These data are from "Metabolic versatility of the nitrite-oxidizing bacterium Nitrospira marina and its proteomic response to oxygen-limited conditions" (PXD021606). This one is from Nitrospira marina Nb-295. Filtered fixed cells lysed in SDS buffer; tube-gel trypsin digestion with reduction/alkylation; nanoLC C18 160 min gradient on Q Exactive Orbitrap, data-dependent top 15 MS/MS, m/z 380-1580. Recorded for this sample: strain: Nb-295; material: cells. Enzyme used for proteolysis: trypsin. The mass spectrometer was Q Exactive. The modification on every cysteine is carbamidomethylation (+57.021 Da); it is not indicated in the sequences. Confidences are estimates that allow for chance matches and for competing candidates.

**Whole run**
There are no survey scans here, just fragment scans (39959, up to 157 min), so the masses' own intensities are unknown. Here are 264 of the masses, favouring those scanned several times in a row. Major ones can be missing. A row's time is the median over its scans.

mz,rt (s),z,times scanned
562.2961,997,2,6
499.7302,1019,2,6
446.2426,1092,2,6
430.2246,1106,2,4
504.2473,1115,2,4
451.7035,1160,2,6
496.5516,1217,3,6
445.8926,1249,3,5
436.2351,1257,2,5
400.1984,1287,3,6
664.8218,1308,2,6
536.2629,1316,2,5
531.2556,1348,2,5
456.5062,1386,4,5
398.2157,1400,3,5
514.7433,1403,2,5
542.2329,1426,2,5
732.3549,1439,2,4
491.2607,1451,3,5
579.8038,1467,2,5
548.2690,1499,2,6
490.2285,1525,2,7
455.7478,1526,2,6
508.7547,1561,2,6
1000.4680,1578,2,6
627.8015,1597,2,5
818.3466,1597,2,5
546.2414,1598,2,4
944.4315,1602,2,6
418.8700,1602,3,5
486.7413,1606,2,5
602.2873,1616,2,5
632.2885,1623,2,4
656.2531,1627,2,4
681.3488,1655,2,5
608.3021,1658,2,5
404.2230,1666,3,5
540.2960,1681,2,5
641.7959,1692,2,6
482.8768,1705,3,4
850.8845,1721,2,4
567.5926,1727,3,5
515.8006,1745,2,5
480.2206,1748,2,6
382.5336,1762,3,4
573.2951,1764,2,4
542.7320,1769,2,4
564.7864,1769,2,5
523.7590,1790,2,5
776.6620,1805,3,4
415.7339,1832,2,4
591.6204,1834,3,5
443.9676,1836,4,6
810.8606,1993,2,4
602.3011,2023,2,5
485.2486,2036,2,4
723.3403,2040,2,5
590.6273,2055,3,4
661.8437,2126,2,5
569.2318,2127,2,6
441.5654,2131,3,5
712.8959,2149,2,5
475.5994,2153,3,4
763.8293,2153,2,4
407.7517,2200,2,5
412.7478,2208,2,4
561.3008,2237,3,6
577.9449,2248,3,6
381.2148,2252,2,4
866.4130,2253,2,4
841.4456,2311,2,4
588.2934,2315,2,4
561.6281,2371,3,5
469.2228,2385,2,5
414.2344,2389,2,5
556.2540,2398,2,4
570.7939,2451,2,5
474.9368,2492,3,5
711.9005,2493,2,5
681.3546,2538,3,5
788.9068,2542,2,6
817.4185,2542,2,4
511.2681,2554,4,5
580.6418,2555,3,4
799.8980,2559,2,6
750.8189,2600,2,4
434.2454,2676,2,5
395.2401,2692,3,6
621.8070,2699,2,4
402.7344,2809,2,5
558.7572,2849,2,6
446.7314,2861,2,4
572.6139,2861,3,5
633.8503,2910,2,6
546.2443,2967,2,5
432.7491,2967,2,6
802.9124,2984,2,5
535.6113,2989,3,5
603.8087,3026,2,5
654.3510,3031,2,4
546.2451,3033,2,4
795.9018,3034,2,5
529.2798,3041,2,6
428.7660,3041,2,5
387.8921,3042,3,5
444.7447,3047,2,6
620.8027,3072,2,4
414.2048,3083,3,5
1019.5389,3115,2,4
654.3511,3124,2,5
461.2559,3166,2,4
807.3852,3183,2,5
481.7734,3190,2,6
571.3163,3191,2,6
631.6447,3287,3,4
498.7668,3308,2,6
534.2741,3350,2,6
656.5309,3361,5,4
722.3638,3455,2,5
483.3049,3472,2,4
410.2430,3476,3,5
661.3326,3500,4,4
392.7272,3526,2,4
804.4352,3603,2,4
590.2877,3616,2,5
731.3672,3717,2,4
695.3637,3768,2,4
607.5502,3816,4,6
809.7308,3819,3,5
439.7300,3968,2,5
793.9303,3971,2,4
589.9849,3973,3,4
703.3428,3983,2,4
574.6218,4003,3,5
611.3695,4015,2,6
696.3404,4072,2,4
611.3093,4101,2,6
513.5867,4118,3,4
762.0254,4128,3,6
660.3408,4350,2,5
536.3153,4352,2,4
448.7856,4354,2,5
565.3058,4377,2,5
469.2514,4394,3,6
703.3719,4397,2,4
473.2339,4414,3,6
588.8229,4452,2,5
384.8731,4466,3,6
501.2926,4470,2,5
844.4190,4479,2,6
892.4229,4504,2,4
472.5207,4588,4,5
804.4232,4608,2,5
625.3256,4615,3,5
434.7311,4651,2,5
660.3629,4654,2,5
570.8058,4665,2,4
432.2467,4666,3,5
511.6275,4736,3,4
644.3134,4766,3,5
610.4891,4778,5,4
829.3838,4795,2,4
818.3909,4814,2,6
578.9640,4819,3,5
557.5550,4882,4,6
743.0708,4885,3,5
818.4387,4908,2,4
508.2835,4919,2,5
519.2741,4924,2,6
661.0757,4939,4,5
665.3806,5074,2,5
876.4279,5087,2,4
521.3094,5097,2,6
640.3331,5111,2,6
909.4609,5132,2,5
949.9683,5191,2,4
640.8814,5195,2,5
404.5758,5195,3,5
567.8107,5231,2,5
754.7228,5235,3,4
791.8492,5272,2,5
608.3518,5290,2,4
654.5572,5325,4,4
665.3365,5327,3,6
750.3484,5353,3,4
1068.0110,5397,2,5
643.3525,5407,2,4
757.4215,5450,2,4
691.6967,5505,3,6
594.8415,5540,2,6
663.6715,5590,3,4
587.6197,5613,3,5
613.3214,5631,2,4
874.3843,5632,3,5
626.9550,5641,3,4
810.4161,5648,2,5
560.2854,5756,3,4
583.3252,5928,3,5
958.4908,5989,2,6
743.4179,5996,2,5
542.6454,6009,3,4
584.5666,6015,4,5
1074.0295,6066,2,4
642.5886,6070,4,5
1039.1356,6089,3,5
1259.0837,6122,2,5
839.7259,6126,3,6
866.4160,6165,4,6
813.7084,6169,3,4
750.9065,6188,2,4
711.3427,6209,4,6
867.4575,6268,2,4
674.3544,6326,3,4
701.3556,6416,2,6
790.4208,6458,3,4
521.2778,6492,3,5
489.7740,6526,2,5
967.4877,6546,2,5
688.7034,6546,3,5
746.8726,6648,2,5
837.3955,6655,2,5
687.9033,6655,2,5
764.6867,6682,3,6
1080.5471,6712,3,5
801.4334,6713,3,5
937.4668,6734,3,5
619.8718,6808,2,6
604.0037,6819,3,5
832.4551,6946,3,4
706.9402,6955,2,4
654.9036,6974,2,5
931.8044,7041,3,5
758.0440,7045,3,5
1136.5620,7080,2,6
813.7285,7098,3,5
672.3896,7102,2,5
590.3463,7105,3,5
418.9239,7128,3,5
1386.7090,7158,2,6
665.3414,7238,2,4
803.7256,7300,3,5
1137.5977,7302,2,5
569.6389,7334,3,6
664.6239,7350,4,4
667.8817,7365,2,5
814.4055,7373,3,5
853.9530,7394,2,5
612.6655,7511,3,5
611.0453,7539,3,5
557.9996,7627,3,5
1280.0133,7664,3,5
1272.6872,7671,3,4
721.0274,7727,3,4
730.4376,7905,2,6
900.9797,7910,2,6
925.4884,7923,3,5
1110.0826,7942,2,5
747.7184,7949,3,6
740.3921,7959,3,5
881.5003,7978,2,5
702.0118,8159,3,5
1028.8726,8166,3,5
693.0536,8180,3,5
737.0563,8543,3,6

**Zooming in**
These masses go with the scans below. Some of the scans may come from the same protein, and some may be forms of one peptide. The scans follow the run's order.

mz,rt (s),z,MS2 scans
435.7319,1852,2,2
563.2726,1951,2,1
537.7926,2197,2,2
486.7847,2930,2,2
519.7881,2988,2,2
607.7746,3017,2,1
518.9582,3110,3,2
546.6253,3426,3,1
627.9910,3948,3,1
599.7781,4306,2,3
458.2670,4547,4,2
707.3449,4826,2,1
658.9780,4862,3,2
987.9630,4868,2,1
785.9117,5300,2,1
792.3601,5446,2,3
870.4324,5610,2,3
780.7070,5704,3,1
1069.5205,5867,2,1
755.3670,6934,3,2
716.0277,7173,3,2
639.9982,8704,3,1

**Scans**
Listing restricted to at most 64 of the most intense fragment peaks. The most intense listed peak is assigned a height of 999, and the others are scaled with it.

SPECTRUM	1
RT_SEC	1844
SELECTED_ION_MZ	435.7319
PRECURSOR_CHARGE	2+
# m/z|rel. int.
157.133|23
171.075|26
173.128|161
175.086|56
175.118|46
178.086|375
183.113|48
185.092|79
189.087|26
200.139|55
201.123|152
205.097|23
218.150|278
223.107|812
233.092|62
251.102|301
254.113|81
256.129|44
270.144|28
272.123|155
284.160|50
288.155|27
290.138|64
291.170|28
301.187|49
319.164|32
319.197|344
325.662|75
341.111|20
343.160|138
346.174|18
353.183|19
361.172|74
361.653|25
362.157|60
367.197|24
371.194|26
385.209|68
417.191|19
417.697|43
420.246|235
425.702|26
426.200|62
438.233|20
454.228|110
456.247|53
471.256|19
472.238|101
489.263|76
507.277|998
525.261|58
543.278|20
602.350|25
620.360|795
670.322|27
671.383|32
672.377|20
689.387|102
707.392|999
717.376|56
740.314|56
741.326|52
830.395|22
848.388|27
Best match: YSISTTAK
Conf.: 0.99
Assignments: 171.075 [int. ST-H2O] | 189.087 [int. ST] | 200.139 [y2-H2O] | 201.123 [y2-NH3] | 218.150 [y2] | 223.107 [a2] | 233.092 [b2-H2O] | 251.102 [b2] | 270.144 [int. SIS-H2O] | 288.155 [int. SIS] | 301.187 [y3-H2O] | 319.197 [y3] | 346.174 [b3-H2O] | 361.172 [int. STTA] | 420.246 [y4] | 489.263 [y5-H2O] | 507.277 [y5] | 602.350 [y6-H2O] | 620.360 [y6] | 689.387 [y7-H2O] | 707.392 [y7]

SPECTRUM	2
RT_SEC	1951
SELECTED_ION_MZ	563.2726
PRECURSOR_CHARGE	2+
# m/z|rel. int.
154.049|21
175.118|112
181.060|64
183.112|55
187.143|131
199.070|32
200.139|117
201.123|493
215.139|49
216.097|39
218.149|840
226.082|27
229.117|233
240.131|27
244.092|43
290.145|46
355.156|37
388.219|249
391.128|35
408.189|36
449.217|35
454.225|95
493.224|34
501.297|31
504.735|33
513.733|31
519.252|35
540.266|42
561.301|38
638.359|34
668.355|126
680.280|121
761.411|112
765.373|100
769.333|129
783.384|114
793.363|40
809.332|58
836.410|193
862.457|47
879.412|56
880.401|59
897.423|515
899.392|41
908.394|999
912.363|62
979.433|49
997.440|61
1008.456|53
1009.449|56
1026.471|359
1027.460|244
Best match: VENDTIVDAK with a sodium ion in place of a proton (+21.982 Da) (unlocalised)
Conf.: 0.90
Assignments: 187.143 [int. TI-CO] | 200.139 [y2-H2O] | 201.123 [a2] | 215.139 [int. TI] | 216.097 [int. EN-CO] | 218.149 [y2] | 226.082 [int. EN-H2O] | 229.117 [b2] | 244.092 [int. EN] | 355.156 [y3] | 449.217 [y8 2+] | 454.225 [y4] | 504.735 [y9-H2O 2+] | 513.733 [y9 2+] | 668.355 [y6] | 765.373 [y7-H2O] | 783.384 [y7] | 879.412 [y8-H2O] | 880.401 [y8-NH3] | 897.423 [y8] | 908.394 [b8] | 979.433 [b9] | 1008.456 [y9-H2O] | 1009.449 [y9-NH3] | 1026.471 [y9]

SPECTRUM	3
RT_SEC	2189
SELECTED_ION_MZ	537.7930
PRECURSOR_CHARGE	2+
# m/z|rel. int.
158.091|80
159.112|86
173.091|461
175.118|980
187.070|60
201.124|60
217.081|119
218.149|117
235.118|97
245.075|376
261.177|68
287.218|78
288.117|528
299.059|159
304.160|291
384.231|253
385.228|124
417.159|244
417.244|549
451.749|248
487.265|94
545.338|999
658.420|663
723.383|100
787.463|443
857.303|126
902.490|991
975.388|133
Best match: TAEDLKIER
Conf.: 0.65
Other candidates: TADELKIER [0.35]
Assignments under the best match: 158.091 [y1-NH3] | 173.091 [b2] | 175.118 [y1] | 217.081 [int. ED-CO] | 245.075 [int. ED] | 304.160 [y2] | 417.159 [b4] | 417.244 [y3] | 451.749 [y7 2+] | 487.265 [y8 2+] | 545.338 [y4] | 658.420 [y5] | 902.490 [y7]

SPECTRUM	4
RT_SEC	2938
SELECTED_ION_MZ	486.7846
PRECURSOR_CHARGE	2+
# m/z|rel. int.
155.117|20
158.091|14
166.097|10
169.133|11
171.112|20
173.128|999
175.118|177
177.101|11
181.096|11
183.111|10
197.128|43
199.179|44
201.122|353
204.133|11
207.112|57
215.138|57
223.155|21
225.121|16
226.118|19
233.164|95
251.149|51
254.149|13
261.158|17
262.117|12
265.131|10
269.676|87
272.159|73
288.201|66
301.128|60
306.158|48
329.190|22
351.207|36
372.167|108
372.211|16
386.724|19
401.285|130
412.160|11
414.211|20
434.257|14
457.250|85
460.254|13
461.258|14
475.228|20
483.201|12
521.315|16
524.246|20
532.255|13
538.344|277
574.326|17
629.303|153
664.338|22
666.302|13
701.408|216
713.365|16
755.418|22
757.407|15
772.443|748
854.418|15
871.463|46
Best match: TVAYHLLR
Conf.: 0.99
Assignments: 158.091 [y1-NH3] | 171.112 [int. VA] | 173.128 [a2] | 175.118 [y1] | 183.111 [b2-H2O] | 201.122 [b2] | 223.155 [int. HL-CO] | 251.149 [int. HL] | 254.149 [b3-H2O] | 269.676 [y4 2+] | 272.159 [b3] | 288.201 [y2] | 301.128 [int. YH] | 351.207 [y5 2+] | 372.167 [int. AYH] | 386.724 [y6 2+] | 401.285 [y3] | 414.211 [int. YHL] | 521.315 [y4-NH3] | 538.344 [y4] | 701.408 [y5] | 755.418 [y6-NH3] | 772.443 [y6]

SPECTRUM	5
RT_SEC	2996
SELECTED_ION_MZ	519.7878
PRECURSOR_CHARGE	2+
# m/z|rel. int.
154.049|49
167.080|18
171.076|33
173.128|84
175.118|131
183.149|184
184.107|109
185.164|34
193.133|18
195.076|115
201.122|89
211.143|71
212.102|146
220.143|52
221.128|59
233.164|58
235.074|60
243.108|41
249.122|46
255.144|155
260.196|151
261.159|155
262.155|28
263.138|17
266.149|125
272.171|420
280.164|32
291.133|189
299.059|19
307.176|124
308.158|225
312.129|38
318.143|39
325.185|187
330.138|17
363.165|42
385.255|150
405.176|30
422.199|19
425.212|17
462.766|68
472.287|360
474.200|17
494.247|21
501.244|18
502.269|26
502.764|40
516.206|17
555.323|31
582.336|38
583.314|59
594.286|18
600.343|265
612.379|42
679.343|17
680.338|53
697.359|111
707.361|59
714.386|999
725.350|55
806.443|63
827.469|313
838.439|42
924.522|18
Best match: NPLNQSLPR
Conf.: 0.99
Assignments: 173.128 [int. SL-CO] | 175.118 [y1] | 183.149 [int. PL-CO] | 184.107 [a2] | 195.076 [b2-NH3] | 201.122 [int. SL] | 211.143 [int. PL] | 212.102 [b2] | 243.108 [int. NQ] | 255.144 [y2-NH3] | 272.171 [y2] | 307.176 [b3-H2O] | 308.158 [b3-NH3] | 312.129 [int. NQS-H2O] | 325.185 [b3] | 330.138 [int. NQS] | 385.255 [y3] | 422.199 [b4-NH3] | 462.766 [y8 2+] | 472.287 [y4] | 582.336 [y5-H2O] | 583.314 [y5-NH3] | 600.343 [y5] | 697.359 [y6-NH3] | 714.386 [y6] | 827.469 [y7] | 924.522 [y8]

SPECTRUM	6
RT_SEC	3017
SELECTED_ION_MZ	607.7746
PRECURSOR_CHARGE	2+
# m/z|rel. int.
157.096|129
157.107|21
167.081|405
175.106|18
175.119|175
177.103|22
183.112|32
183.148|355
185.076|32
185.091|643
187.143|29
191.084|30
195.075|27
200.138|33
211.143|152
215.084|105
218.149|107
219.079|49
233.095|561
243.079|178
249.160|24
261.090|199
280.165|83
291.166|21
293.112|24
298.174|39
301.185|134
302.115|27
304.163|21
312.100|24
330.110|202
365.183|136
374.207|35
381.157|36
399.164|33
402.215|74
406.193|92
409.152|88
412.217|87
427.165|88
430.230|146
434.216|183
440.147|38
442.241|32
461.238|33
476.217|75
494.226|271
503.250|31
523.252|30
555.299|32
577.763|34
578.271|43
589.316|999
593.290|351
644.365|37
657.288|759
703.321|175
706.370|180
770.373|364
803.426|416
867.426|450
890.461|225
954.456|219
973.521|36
Best match: EMSPLYEM[Oxidation]AK
Conf.: 0.99
Assignments: 157.096 [int. SP-CO] | 167.081 [int. SP-H2O] | 183.148 [int. PL-CO] | 185.091 [int. SP] | 191.084 [int. MS-CO] | 200.138 [y2-H2O] | 211.143 [int. PL] | 218.149 [y2] | 219.079 [int. MS] | 233.095 [a2] | 243.079 [b2-H2O] | 261.090 [b2] | 280.165 [int. SPL-H2O] | 293.112 [int. YE] | 298.174 [int. SPL] | 301.185 [y3-CH4SO] | 330.110 [b3-H2O] | 365.183 [y3] | 374.207 [int. PLY] | 402.215 [y7-CH4SO 2+] | 406.193 [int. LYE] | 427.165 [b4-H2O] | 430.230 [y4-CH4SO] | 434.216 [y7 2+] | 440.147 [int. YEM[Oxidation]] | 461.238 [int. SPLY] | 476.217 [y4-H2O] | 494.226 [y4] | 503.250 [int. PLYE] | 593.290 [y5-CH4SO] | 657.288 [y5] | 706.370 [y6-CH4SO] | 770.373 [y6] | 803.426 [y7-CH4SO] | 867.426 [y7] | 890.461 [y8-CH4SO] | 954.456 [y8]

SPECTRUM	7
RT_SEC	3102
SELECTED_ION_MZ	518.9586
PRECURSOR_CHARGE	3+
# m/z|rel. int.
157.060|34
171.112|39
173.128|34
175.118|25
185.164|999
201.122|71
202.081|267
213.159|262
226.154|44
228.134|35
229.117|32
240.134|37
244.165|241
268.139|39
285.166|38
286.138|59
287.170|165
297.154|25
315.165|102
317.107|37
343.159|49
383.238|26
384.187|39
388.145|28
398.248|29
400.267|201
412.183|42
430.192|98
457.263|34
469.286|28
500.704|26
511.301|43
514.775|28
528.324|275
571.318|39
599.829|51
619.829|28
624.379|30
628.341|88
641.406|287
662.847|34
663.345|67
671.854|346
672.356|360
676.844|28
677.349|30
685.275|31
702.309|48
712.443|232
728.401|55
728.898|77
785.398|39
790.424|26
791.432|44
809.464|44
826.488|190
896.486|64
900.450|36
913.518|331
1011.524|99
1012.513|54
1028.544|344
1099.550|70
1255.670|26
Best match: VLSGGLDSNALQRPK
Conf.: 0.99
Assignments: 171.112 [int. GL] | 173.128 [int. LS-CO] | 185.164 [a2] | 201.122 [int. LS] | 202.081 [int. SN] | 213.159 [b2] | 226.154 [y2-H2O] | 228.134 [int. GGL] | 229.117 [int. LD] | 244.165 [y2] | 285.166 [int. QR] | 286.138 [int. GLD] | 315.165 [int. LSGG] | 317.107 [int. DSN] | 343.159 [int. GGLD] | 383.238 [y3-NH3] | 388.145 [int. DSNA] | 398.248 [int. LQR] | 400.267 [y3] | 430.192 [int. LDSN] | 457.263 [y8 2+] | 469.286 [int. ALQR] | 511.301 [y4-NH3] | 514.775 [y9 2+] | 528.324 [y4] | 571.318 [y10 2+] | 599.829 [y11 2+] | 619.829 [y12-NH3 2+] | 624.379 [y5-NH3] | 628.341 [y12 2+] | 641.406 [y5] | 662.847 [y13-H2O 2+] | 663.345 [y13-NH3 2+] | 671.854 [y13 2+] | 672.356 [y13 2+ isotope] | 712.443 [y6] | 728.401 [y14 2+] | 728.898 [y14 2+ isotope] | 809.464 [y7-NH3] | 826.488 [y7] | 896.486 [y8-NH3] | 913.518 [y8] | 1011.524 [y9-NH3] | 1028.544 [y9] | 1255.670 [y12]

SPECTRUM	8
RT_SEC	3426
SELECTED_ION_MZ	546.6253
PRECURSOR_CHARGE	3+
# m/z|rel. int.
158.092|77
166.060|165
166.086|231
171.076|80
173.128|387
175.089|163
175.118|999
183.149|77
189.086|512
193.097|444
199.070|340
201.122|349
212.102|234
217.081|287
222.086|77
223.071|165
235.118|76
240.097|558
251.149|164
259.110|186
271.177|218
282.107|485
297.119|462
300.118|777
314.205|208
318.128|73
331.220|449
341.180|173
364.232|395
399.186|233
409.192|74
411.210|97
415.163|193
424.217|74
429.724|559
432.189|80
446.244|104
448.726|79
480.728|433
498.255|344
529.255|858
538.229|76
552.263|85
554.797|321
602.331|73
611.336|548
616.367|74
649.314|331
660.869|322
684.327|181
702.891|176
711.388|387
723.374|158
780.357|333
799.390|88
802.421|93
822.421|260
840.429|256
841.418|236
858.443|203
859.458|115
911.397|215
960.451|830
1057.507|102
Best match: DTTVIIHPLSDDRR
Conf.: 0.99
Assignments: 158.092 [y1-NH3] | 173.128 [int. TV-CO] | 175.118 [y1] | 189.086 [a2] | 199.070 [b2-H2O] | 201.122 [int. TV] | 217.081 [b2] | 235.118 [int. HP] | 251.149 [int. IH] | 300.118 [b3-H2O] | 314.205 [int. TVI] | 318.128 [b3] | 331.220 [y2] | 364.232 [int. IIH] | 399.186 [b4-H2O] | 429.724 [y7 2+] | 446.244 [y3] | 498.255 [y8 2+] | 554.797 [y9 2+] | 602.331 [y10-H2O 2+] | 611.336 [y10 2+] | 660.869 [y11 2+] | 684.327 [int. PLSDDR] | 702.891 [y12-NH3 2+] | 711.388 [y12 2+] | 723.374 [b13-H2O 2+] | 840.429 [y7-H2O] | 841.418 [y7-NH3] | 858.443 [y7] | 859.458 [b8-H2O]

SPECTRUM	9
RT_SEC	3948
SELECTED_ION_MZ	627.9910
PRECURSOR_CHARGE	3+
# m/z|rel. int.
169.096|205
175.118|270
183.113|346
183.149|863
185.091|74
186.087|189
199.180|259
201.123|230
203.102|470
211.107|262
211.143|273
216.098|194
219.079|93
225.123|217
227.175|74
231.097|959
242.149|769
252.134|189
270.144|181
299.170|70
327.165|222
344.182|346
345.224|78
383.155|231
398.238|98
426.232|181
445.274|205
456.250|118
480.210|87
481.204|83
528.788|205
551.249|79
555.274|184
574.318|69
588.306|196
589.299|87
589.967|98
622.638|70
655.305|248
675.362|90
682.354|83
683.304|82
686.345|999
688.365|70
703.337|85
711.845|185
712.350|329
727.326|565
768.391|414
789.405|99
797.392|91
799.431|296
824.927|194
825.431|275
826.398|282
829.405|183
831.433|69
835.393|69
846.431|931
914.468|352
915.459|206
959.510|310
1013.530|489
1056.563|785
Best match: EVGDPATGVPIGNTEANLK
Conf.: 0.90
Assignments: 201.123 [a2] | 211.107 [b2-H2O] | 252.134 [int. PAT-H2O] | 270.144 [int. PAT] | 299.170 [int. ANL] | 327.165 [int. PATG] | 383.155 [b4-H2O] | 426.232 [int. PATGV] | 445.274 [y4] | 480.210 [b5-H2O] | 528.788 [y10 2+] | 551.249 [b6-H2O] | 574.318 [y5] | 675.362 [y6] | 727.326 [b8] | 789.405 [y7] | 826.398 [b9] | 829.405 [y8-NH3] | 846.431 [y8] | 959.510 [y9] | 1056.563 [y10]

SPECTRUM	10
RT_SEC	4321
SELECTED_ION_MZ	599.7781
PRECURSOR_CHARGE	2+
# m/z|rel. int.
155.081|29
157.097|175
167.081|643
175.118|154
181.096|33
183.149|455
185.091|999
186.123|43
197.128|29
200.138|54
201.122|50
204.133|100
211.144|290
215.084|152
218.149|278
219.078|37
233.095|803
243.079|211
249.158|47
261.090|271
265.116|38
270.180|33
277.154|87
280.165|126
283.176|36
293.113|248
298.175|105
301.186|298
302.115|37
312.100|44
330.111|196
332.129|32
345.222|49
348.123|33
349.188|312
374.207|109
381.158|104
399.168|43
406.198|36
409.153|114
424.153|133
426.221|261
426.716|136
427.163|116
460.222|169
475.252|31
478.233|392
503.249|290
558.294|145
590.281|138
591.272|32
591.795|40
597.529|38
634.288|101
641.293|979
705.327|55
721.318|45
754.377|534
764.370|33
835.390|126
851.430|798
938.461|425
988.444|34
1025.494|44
Relative to scan 6, this peptide measures about 15.99 Da lighter. Shared peaks include that scan's b2 and y2. Shifted by that mass: scan 6's y3 to 349.188, y4 to 478.233, y5 to 641.293, y6 to 754.377, y7 to 851.430.
Best match: EMSPLYEMAK
Conf.: 0.99
Assignments: 157.097 [int. SP-CO] | 167.081 [int. SP-H2O] | 183.149 [int. PL-CO] | 185.091 [int. SP] | 200.138 [y2-H2O] | 201.122 [y2-NH3] | 211.144 [int. PL] | 218.149 [y2] | 219.078 [int. MS] | 233.095 [a2] | 243.079 [b2-H2O] | 249.158 [int. LY-CO] | 261.090 [b2] | 265.116 [int. YE-CO] | 277.154 [int. LY] | 280.165 [int. SPL-H2O] | 293.113 [int. YE] | 298.175 [int. SPL] | 330.111 [b3-H2O] | 332.129 [int. EMA] | 348.123 [b3] | 349.188 [y3] | 374.207 [int. PLY] | 406.198 [int. LYE] | 424.153 [int. YEM] | 426.221 [y7 2+] | 427.163 [b4-H2O] | 460.222 [y4-H2O] | 478.233 [y4] | 503.249 [int. PLYE] | 634.288 [int. PLYEM] | 641.293 [y5] | 705.327 [int. PLYEMA] | 721.318 [b6] | 754.377 [y6] | 851.430 [y7] | 938.461 [y8]

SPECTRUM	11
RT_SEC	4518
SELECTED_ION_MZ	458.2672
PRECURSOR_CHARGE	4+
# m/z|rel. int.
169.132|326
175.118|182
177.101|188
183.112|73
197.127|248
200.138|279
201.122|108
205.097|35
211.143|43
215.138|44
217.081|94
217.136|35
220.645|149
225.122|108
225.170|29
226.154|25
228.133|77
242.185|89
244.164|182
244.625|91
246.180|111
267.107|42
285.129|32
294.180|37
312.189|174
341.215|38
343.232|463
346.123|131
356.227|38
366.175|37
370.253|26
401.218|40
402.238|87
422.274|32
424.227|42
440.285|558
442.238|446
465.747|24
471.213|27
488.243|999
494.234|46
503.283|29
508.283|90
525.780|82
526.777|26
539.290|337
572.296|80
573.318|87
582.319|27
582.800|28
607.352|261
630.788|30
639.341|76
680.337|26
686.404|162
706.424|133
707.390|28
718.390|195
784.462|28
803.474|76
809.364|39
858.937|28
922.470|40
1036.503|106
Best match: IKNTDIVHELNLPPVK
Conf.: 0.99
Assignments: 220.645 [y4 2+] | 242.185 [b2] | 246.180 [y2] | 294.180 [int. PPV] | 341.215 [int. LNL] | 343.232 [y3] | 356.227 [b3] | 366.175 [int. VHE] | 422.274 [y4-H2O] | 440.285 [y4] | 494.234 [int. HELN] | 525.780 [b9 2+] | 572.296 [b5] | 573.318 [b10-H2O 2+] | 582.319 [b10 2+] | 639.341 [b11 2+]

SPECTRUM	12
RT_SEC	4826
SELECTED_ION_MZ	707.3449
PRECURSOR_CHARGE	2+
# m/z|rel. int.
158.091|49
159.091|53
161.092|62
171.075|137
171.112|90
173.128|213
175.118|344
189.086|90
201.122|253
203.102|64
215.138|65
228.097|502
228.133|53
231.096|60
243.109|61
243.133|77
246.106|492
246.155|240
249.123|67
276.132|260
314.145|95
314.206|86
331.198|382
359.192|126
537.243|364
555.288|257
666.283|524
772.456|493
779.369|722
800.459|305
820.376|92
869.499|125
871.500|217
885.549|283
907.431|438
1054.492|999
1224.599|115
Best match: TTGVFQLESSGMR at M+1
Conf.: 0.99
Assignments: 158.091 [y1-NH3] | 175.118 [y1] | 203.102 [b2] | 215.138 [int. LE-CO] | 243.133 [int. LE] | 276.132 [int. FQ] | 331.198 [a4] | 359.192 [b4] | 537.243 [y5] | 666.283 [y6] | 779.369 [y7] | 907.431 [y8] | 1054.492 [y9]

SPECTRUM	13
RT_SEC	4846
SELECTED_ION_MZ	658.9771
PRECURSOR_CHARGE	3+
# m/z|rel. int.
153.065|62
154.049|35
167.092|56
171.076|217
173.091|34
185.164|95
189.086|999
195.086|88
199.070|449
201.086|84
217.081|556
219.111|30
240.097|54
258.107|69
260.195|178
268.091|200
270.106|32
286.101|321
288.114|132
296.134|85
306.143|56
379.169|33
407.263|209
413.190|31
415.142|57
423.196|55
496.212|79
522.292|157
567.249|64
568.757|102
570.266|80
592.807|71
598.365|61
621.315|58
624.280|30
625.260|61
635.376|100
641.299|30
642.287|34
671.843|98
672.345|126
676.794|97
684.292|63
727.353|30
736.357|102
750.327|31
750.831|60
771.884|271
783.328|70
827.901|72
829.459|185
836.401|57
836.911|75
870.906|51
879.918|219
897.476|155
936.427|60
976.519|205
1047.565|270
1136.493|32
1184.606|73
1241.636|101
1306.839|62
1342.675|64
Best match: DTSEAETGHAFGHLDFLK
Conf.: 0.99
Assignments: 167.092 [int. GH-CO] | 173.091 [int. EA-CO] | 189.086 [a2] | 195.086 [int. GH] | 199.070 [b2-H2O] | 201.086 [int. EA] | 217.081 [b2] | 219.111 [int. AF] | 260.195 [y2] | 286.101 [b3-H2O] | 296.134 [int. TGH] | 407.263 [y3] | 413.190 [int. GHAF] | 415.142 [b4-H2O] | 423.196 [int. GHLD] | 522.292 [y4] | 592.807 [y10 2+] | 621.315 [y11 2+] | 635.376 [y5] | 671.843 [y12 2+] | 672.345 [y12 2+ isotope] | 727.353 [y13-H2O 2+] | 736.357 [y13 2+] | 771.884 [y14 2+] | 827.901 [y15-NH3 2+] | 829.459 [y7] | 836.401 [y15 2+] | 870.906 [y16-H2O 2+] | 879.918 [y16 2+] | 976.519 [y8] | 1047.565 [y9] | 1184.606 [y10] | 1241.636 [y11] | 1342.675 [y12]

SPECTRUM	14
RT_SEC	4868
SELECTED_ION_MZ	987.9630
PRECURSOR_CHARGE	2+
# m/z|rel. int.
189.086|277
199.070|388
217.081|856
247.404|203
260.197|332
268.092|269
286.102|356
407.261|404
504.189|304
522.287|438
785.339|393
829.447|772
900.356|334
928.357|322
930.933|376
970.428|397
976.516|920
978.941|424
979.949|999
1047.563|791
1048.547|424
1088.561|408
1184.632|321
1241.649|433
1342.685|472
The same neutral mass as scan 13, in a different charge state and at about the same time. Recurring here: scan 13's y3, y4, y7, y8, y9, y10, y11 and y12.
Best match: DTSEAETGHAFGHLDFLK
Conf.: 0.99
Assignments: 189.086 [a2] | 199.070 [b2-H2O] | 217.081 [b2] | 260.197 [y2] | 286.102 [b3-H2O] | 407.261 [y3] | 504.189 [b5] | 522.287 [y4] | 829.447 [y7] | 928.357 [b9] | 976.516 [y8] | 978.941 [precursor-H2O 2+] | 1047.563 [y9] | 1184.632 [y10] | 1241.649 [y11] | 1342.685 [y12]

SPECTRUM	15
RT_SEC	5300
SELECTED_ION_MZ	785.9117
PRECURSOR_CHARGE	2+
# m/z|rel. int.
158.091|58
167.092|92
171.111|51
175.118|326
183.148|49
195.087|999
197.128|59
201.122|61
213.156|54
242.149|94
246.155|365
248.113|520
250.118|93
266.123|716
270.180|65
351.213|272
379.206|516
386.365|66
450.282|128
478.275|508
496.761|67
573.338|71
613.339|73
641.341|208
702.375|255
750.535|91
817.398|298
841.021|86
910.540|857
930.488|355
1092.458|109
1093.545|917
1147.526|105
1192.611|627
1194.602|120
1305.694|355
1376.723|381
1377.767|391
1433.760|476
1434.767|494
Best match: HGAIVYLDEVVEAR
Conf.: 0.99
Assignments: 158.091 [y1-NH3] | 167.092 [a2] | 175.118 [y1] | 195.087 [b2] | 242.149 [int. GAI] | 246.155 [y2] | 248.113 [b3-H2O] | 266.123 [b3] | 351.213 [a4] | 379.206 [b4] | 450.282 [a5] | 478.275 [b5] | 573.338 [y5] | 613.339 [a6] | 641.341 [b6] | 702.375 [y6] | 817.398 [y7] | 930.488 [y8] | 1093.545 [y9] | 1192.611 [y10] | 1305.694 [y11] | 1376.723 [y12] | 1433.760 [y13] | 1434.767 [y13 isotope]

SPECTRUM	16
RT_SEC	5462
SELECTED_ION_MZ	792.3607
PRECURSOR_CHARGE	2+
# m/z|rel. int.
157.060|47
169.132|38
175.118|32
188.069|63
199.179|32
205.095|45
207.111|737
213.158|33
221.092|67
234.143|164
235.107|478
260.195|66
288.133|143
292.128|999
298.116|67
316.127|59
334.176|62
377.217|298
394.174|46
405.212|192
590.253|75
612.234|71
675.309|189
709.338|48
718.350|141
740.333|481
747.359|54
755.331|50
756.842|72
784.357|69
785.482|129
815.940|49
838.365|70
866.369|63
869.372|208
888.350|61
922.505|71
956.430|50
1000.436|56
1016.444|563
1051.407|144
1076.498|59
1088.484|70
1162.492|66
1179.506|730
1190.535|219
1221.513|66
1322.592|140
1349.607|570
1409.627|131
Best match: AYGLYFEPLNCSK, carrying a sodium ion in place of a proton (+21.982 Da) at an undetermined site
Conf.: 0.90
Assignments: 207.111 [a2] | 221.092 [int. YG] | 234.143 [y2] | 235.107 [b2] | 292.128 [b3] | 334.176 [int. YGL] | 377.217 [a4] | 394.174 [y3] | 405.212 [b4] | 590.253 [y9 2+] | 675.309 [y11 2+] | 718.350 [y6] | 756.842 [y12 2+] | 838.365 [a7] | 866.369 [b7] | 869.372 [y7] | 1016.444 [y8] | 1076.498 [b9] | 1162.492 [y9-NH3] | 1179.506 [y9] | 1190.535 [b10] | 1349.607 [y11]

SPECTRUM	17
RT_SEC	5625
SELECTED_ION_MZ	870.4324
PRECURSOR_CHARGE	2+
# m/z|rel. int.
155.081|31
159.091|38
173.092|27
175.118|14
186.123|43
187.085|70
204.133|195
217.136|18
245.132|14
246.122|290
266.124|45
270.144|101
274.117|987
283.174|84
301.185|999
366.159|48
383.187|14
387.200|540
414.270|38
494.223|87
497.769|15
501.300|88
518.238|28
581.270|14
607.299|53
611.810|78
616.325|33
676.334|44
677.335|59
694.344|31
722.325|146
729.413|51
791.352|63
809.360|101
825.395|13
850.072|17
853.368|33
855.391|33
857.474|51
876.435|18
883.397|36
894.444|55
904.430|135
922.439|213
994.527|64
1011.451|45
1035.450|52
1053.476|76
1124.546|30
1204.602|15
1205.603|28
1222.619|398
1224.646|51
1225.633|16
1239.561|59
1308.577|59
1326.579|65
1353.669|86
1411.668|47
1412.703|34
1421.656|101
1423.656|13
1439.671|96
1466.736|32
Best match: SWLMPMHQLDSLPGK
Conf.: 0.75
Other candidates: none of these [0.25]
Assignments: 155.081 [int. PG] | 159.091 [imm W] | 186.123 [y2-H2O] | 204.133 [y2] | 217.136 [int. LM-CO] | 245.132 [int. LM] | 246.122 [a2] | 266.124 [int. HQ] | 274.117 [b2] | 283.174 [y3-H2O] | 301.185 [y3] | 366.159 [int. PMH] | 387.200 [b3] | 414.270 [y4] | 497.769 [y9 2+] | 501.300 [y5] | 518.238 [b4] | 607.299 [int. PMHQL] | 611.810 [y11 2+] | 616.325 [y6] | 677.335 [y12 2+] | 722.325 [int. PMHQLD] | 729.413 [y7] | 855.391 [a7] | 857.474 [y8] | 883.397 [b7] | 994.527 [y9] | 1011.451 [b8] | 1124.546 [b9] | 1204.602 [y11-H2O] | 1205.603 [y11-NH3] | 1222.619 [y11] | 1239.561 [b10] | 1308.577 [b11-H2O] | 1326.579 [b11] | 1353.669 [y12] | 1421.656 [b12-H2O] | 1439.671 [b12] | 1466.736 [y13]

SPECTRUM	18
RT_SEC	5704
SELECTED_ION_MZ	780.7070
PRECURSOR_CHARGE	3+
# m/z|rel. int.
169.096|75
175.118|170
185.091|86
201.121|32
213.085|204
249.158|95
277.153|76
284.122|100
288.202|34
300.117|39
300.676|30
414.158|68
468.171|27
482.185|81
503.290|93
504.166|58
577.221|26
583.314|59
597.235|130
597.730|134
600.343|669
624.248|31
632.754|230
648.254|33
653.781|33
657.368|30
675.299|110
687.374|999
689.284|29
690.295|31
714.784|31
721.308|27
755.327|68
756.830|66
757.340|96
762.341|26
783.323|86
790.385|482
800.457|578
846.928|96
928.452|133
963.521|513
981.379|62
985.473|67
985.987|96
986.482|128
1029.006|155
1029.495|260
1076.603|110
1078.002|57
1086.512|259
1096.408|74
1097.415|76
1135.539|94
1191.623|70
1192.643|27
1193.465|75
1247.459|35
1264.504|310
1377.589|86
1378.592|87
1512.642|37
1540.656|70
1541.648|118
Best match: APDSNYLPGPDDIYISPSQIR, carrying a sodium ion in place of a proton (+21.982 Da) at an undetermined site
Conf.: 0.90
Assignments: 169.096 [b2] | 175.118 [y1] | 185.091 [int. SP] | 201.121 [int. IS] | 213.085 [int. PD] | 249.158 [int. YL-CO] | 277.153 [int. YL] | 284.122 [b3] | 288.202 [y2] | 300.117 [int. PDS] | 300.676 [y5 2+] | 414.158 [int. PDSN] | 468.171 [b5-NH3] | 503.290 [y4] | 504.166 [int. PGPD[Cation:Na]D] | 577.221 [int. PDSNY] | 583.314 [y5-NH3] | 600.343 [y5] | 648.254 [b6] | 687.374 [y6] | 790.385 [y14 2+] | 800.457 [y7] | 846.928 [y15 2+] | 928.452 [y16 2+] | 963.521 [y8] | 985.473 [y17 2+] | 1029.006 [y18 2+] | 1076.603 [y9] | 1078.002 [y19-NH3 2+] | 1086.512 [y19 2+] | 1191.623 [y10] | 1264.504 [b12] | 1377.589 [b13] | 1378.592 [b13 isotope] | 1540.656 [b14] | 1541.648 [b14 isotope]

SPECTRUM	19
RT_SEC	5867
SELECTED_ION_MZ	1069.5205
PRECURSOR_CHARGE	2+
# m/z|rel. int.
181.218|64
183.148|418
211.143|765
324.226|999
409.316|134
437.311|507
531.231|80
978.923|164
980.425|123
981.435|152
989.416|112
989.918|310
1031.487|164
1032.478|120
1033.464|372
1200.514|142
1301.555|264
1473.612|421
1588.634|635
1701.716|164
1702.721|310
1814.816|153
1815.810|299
Best match: IPILLDGDTGYGNFNNMQR
Conf.: 0.90
Assignments: 183.148 [a2] | 211.143 [b2] | 324.226 [b3] | 409.316 [a4] | 437.311 [b4] | 531.231 [y4-NH3] | 980.425 [y8] | 981.435 [y8 isotope] | 1200.514 [y10] | 1301.555 [y11] | 1473.612 [y13] | 1588.634 [y14] | 1701.716 [y15] | 1702.721 [y15 isotope] | 1814.816 [y16] | 1815.810 [y16 isotope]

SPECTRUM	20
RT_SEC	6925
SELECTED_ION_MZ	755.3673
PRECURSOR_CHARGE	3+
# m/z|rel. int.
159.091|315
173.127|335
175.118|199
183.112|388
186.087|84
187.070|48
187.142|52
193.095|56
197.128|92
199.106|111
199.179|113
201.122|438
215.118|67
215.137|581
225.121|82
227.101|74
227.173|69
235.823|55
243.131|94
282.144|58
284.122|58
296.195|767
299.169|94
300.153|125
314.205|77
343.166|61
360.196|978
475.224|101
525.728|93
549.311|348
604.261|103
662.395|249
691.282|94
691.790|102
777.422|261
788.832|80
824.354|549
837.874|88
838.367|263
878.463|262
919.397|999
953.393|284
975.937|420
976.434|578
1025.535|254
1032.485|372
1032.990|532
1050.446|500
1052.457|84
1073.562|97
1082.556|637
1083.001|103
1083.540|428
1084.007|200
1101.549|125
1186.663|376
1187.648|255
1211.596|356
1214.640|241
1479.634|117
Best match: unknown

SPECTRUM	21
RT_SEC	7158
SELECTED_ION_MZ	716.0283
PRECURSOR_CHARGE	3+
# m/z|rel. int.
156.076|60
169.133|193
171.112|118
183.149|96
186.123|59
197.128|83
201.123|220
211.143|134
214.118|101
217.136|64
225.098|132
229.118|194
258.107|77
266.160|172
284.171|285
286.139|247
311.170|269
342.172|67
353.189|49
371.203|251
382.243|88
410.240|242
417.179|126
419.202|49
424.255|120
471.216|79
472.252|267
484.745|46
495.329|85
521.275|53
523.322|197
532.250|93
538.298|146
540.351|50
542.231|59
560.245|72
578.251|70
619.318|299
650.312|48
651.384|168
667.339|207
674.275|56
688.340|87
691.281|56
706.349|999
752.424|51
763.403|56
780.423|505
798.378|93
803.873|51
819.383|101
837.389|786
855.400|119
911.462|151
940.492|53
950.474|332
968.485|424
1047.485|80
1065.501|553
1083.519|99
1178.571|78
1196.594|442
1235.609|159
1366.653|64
Best match: no reliable match

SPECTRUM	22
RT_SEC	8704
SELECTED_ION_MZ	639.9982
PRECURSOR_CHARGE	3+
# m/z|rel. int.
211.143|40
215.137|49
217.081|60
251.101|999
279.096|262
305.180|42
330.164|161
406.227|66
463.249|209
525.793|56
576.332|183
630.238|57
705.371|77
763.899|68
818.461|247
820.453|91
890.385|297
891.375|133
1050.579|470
Best match: DYLTDLFPILEIGTSAK, carrying a sodium ion in place of a proton (+21.982 Da) at an undetermined site
Conf.: 0.90
Assignments: 211.143 [int. PI] | 215.137 [int. LT] | 251.101 [a2] | 279.096 [b2] | 305.180 [y3] | 406.227 [y4] | 463.249 [y5] | 576.332 [y6] | 630.238 [b5] | 705.371 [y7] | 763.899 [y14 2+] | 818.461 [y8] | 820.453 [y15 2+] | 890.385 [b7]

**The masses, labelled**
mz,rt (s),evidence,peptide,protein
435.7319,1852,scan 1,YSISTTAK,ilvC
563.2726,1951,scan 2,VENDTIVDAK with a sodium ion in place of a proton (+21.982 Da); the site is not settled,a variant or close relative of iscU
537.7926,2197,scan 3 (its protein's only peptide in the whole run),TAEDLKIER (uncertain),"ntrX, if the peptide is right (rests on one peptide)"
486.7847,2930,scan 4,TVAYHLLR,"Putative Sulfite reductase, contains SirA-like domain (Modular protein) (D8PAC5)"
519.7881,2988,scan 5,NPLNQSLPR,"Putative Sulfite reductase, contains SirA-like domain (Modular protein) (D8PAC5)"
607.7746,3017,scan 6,EMSPLYEM[Oxidation]AK,iscS
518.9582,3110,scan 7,VLSGGLDSNALQRPK,rho
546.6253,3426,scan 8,DTTVIIHPLSDDRR,cbbQ
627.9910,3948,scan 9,EVGDPATGVPIGNTEANLK,rbr
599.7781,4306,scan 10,EMSPLYEMAK,iscS
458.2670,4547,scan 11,IKNTDIVHELNLPPVK,iscU
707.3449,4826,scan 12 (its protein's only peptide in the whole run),TTGVFQLESSGMR at M+1,dnaE (rests on one peptide)
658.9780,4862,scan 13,DTSEAETGHAFGHLDFLK,rbr
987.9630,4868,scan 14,DTSEAETGHAFGHLDFLK,rbr
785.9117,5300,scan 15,HGAIVYLDEVVEAR,cbbQ
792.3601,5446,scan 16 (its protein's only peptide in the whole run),"AYGLYFEPLNCSK, carrying a sodium ion in place of a proton (+21.982 Da) at an undetermined site",bcp2 (rests on one peptide)
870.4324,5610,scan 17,SWLMPMHQLDSLPGK (uncertain),-
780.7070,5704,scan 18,APDSNYLPGPDDIYISPSQIR + a sodium ion in place of a proton (+21.982 Da) (site open),rho
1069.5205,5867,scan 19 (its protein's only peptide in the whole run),IPILLDGDTGYGNFNNMQR,phosphoenolpyruvate mutase (D8PH66) (rests on one peptide)
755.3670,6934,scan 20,unknown,-
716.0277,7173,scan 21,unknown,-
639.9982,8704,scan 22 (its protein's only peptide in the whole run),"DYLTDLFPILEIGTSAK, carrying a sodium ion in place of a proton (+21.982 Da) at an undetermined site",idh (rests on one peptide)

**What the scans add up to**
- Scans 2 and 11: 2 peptides of Iron-sulfur cluster assembly scaffold protein IscU (iscU, A0ABM8QL31, Nitrospira defluvii) or of its close relatives.
- Scans 4 and 5: 2 peptides of Putative Sulfite reductase, contains SirA-like domain (Modular protein) (NIDE0407, D8PAC5, Nitrospira defluvii). These scans cover residues 175-191 of its 847 residues.
- Scans 7 and 18: 2 peptides of Transcription termination factor Rho (rho, A0A0K2G8R5, Nitrospira moscoviensis). These scans cover residues 75-95 and 289-303 of its 423 residues.
- Scans 8 and 15: 2 peptides of Protein CbbQ (cbbQ, A0A0K2GIM7, Nitrospira moscoviensis). These scans cover residues 104-117 and 119-132 of its 272 residues.
- Scans 9, 13 and 14: 2 peptides of Rubrerythrin (rbr, A0A0K2GJA4, Nitrospira moscoviensis). These scans cover residues 49-85 of its 141 residues.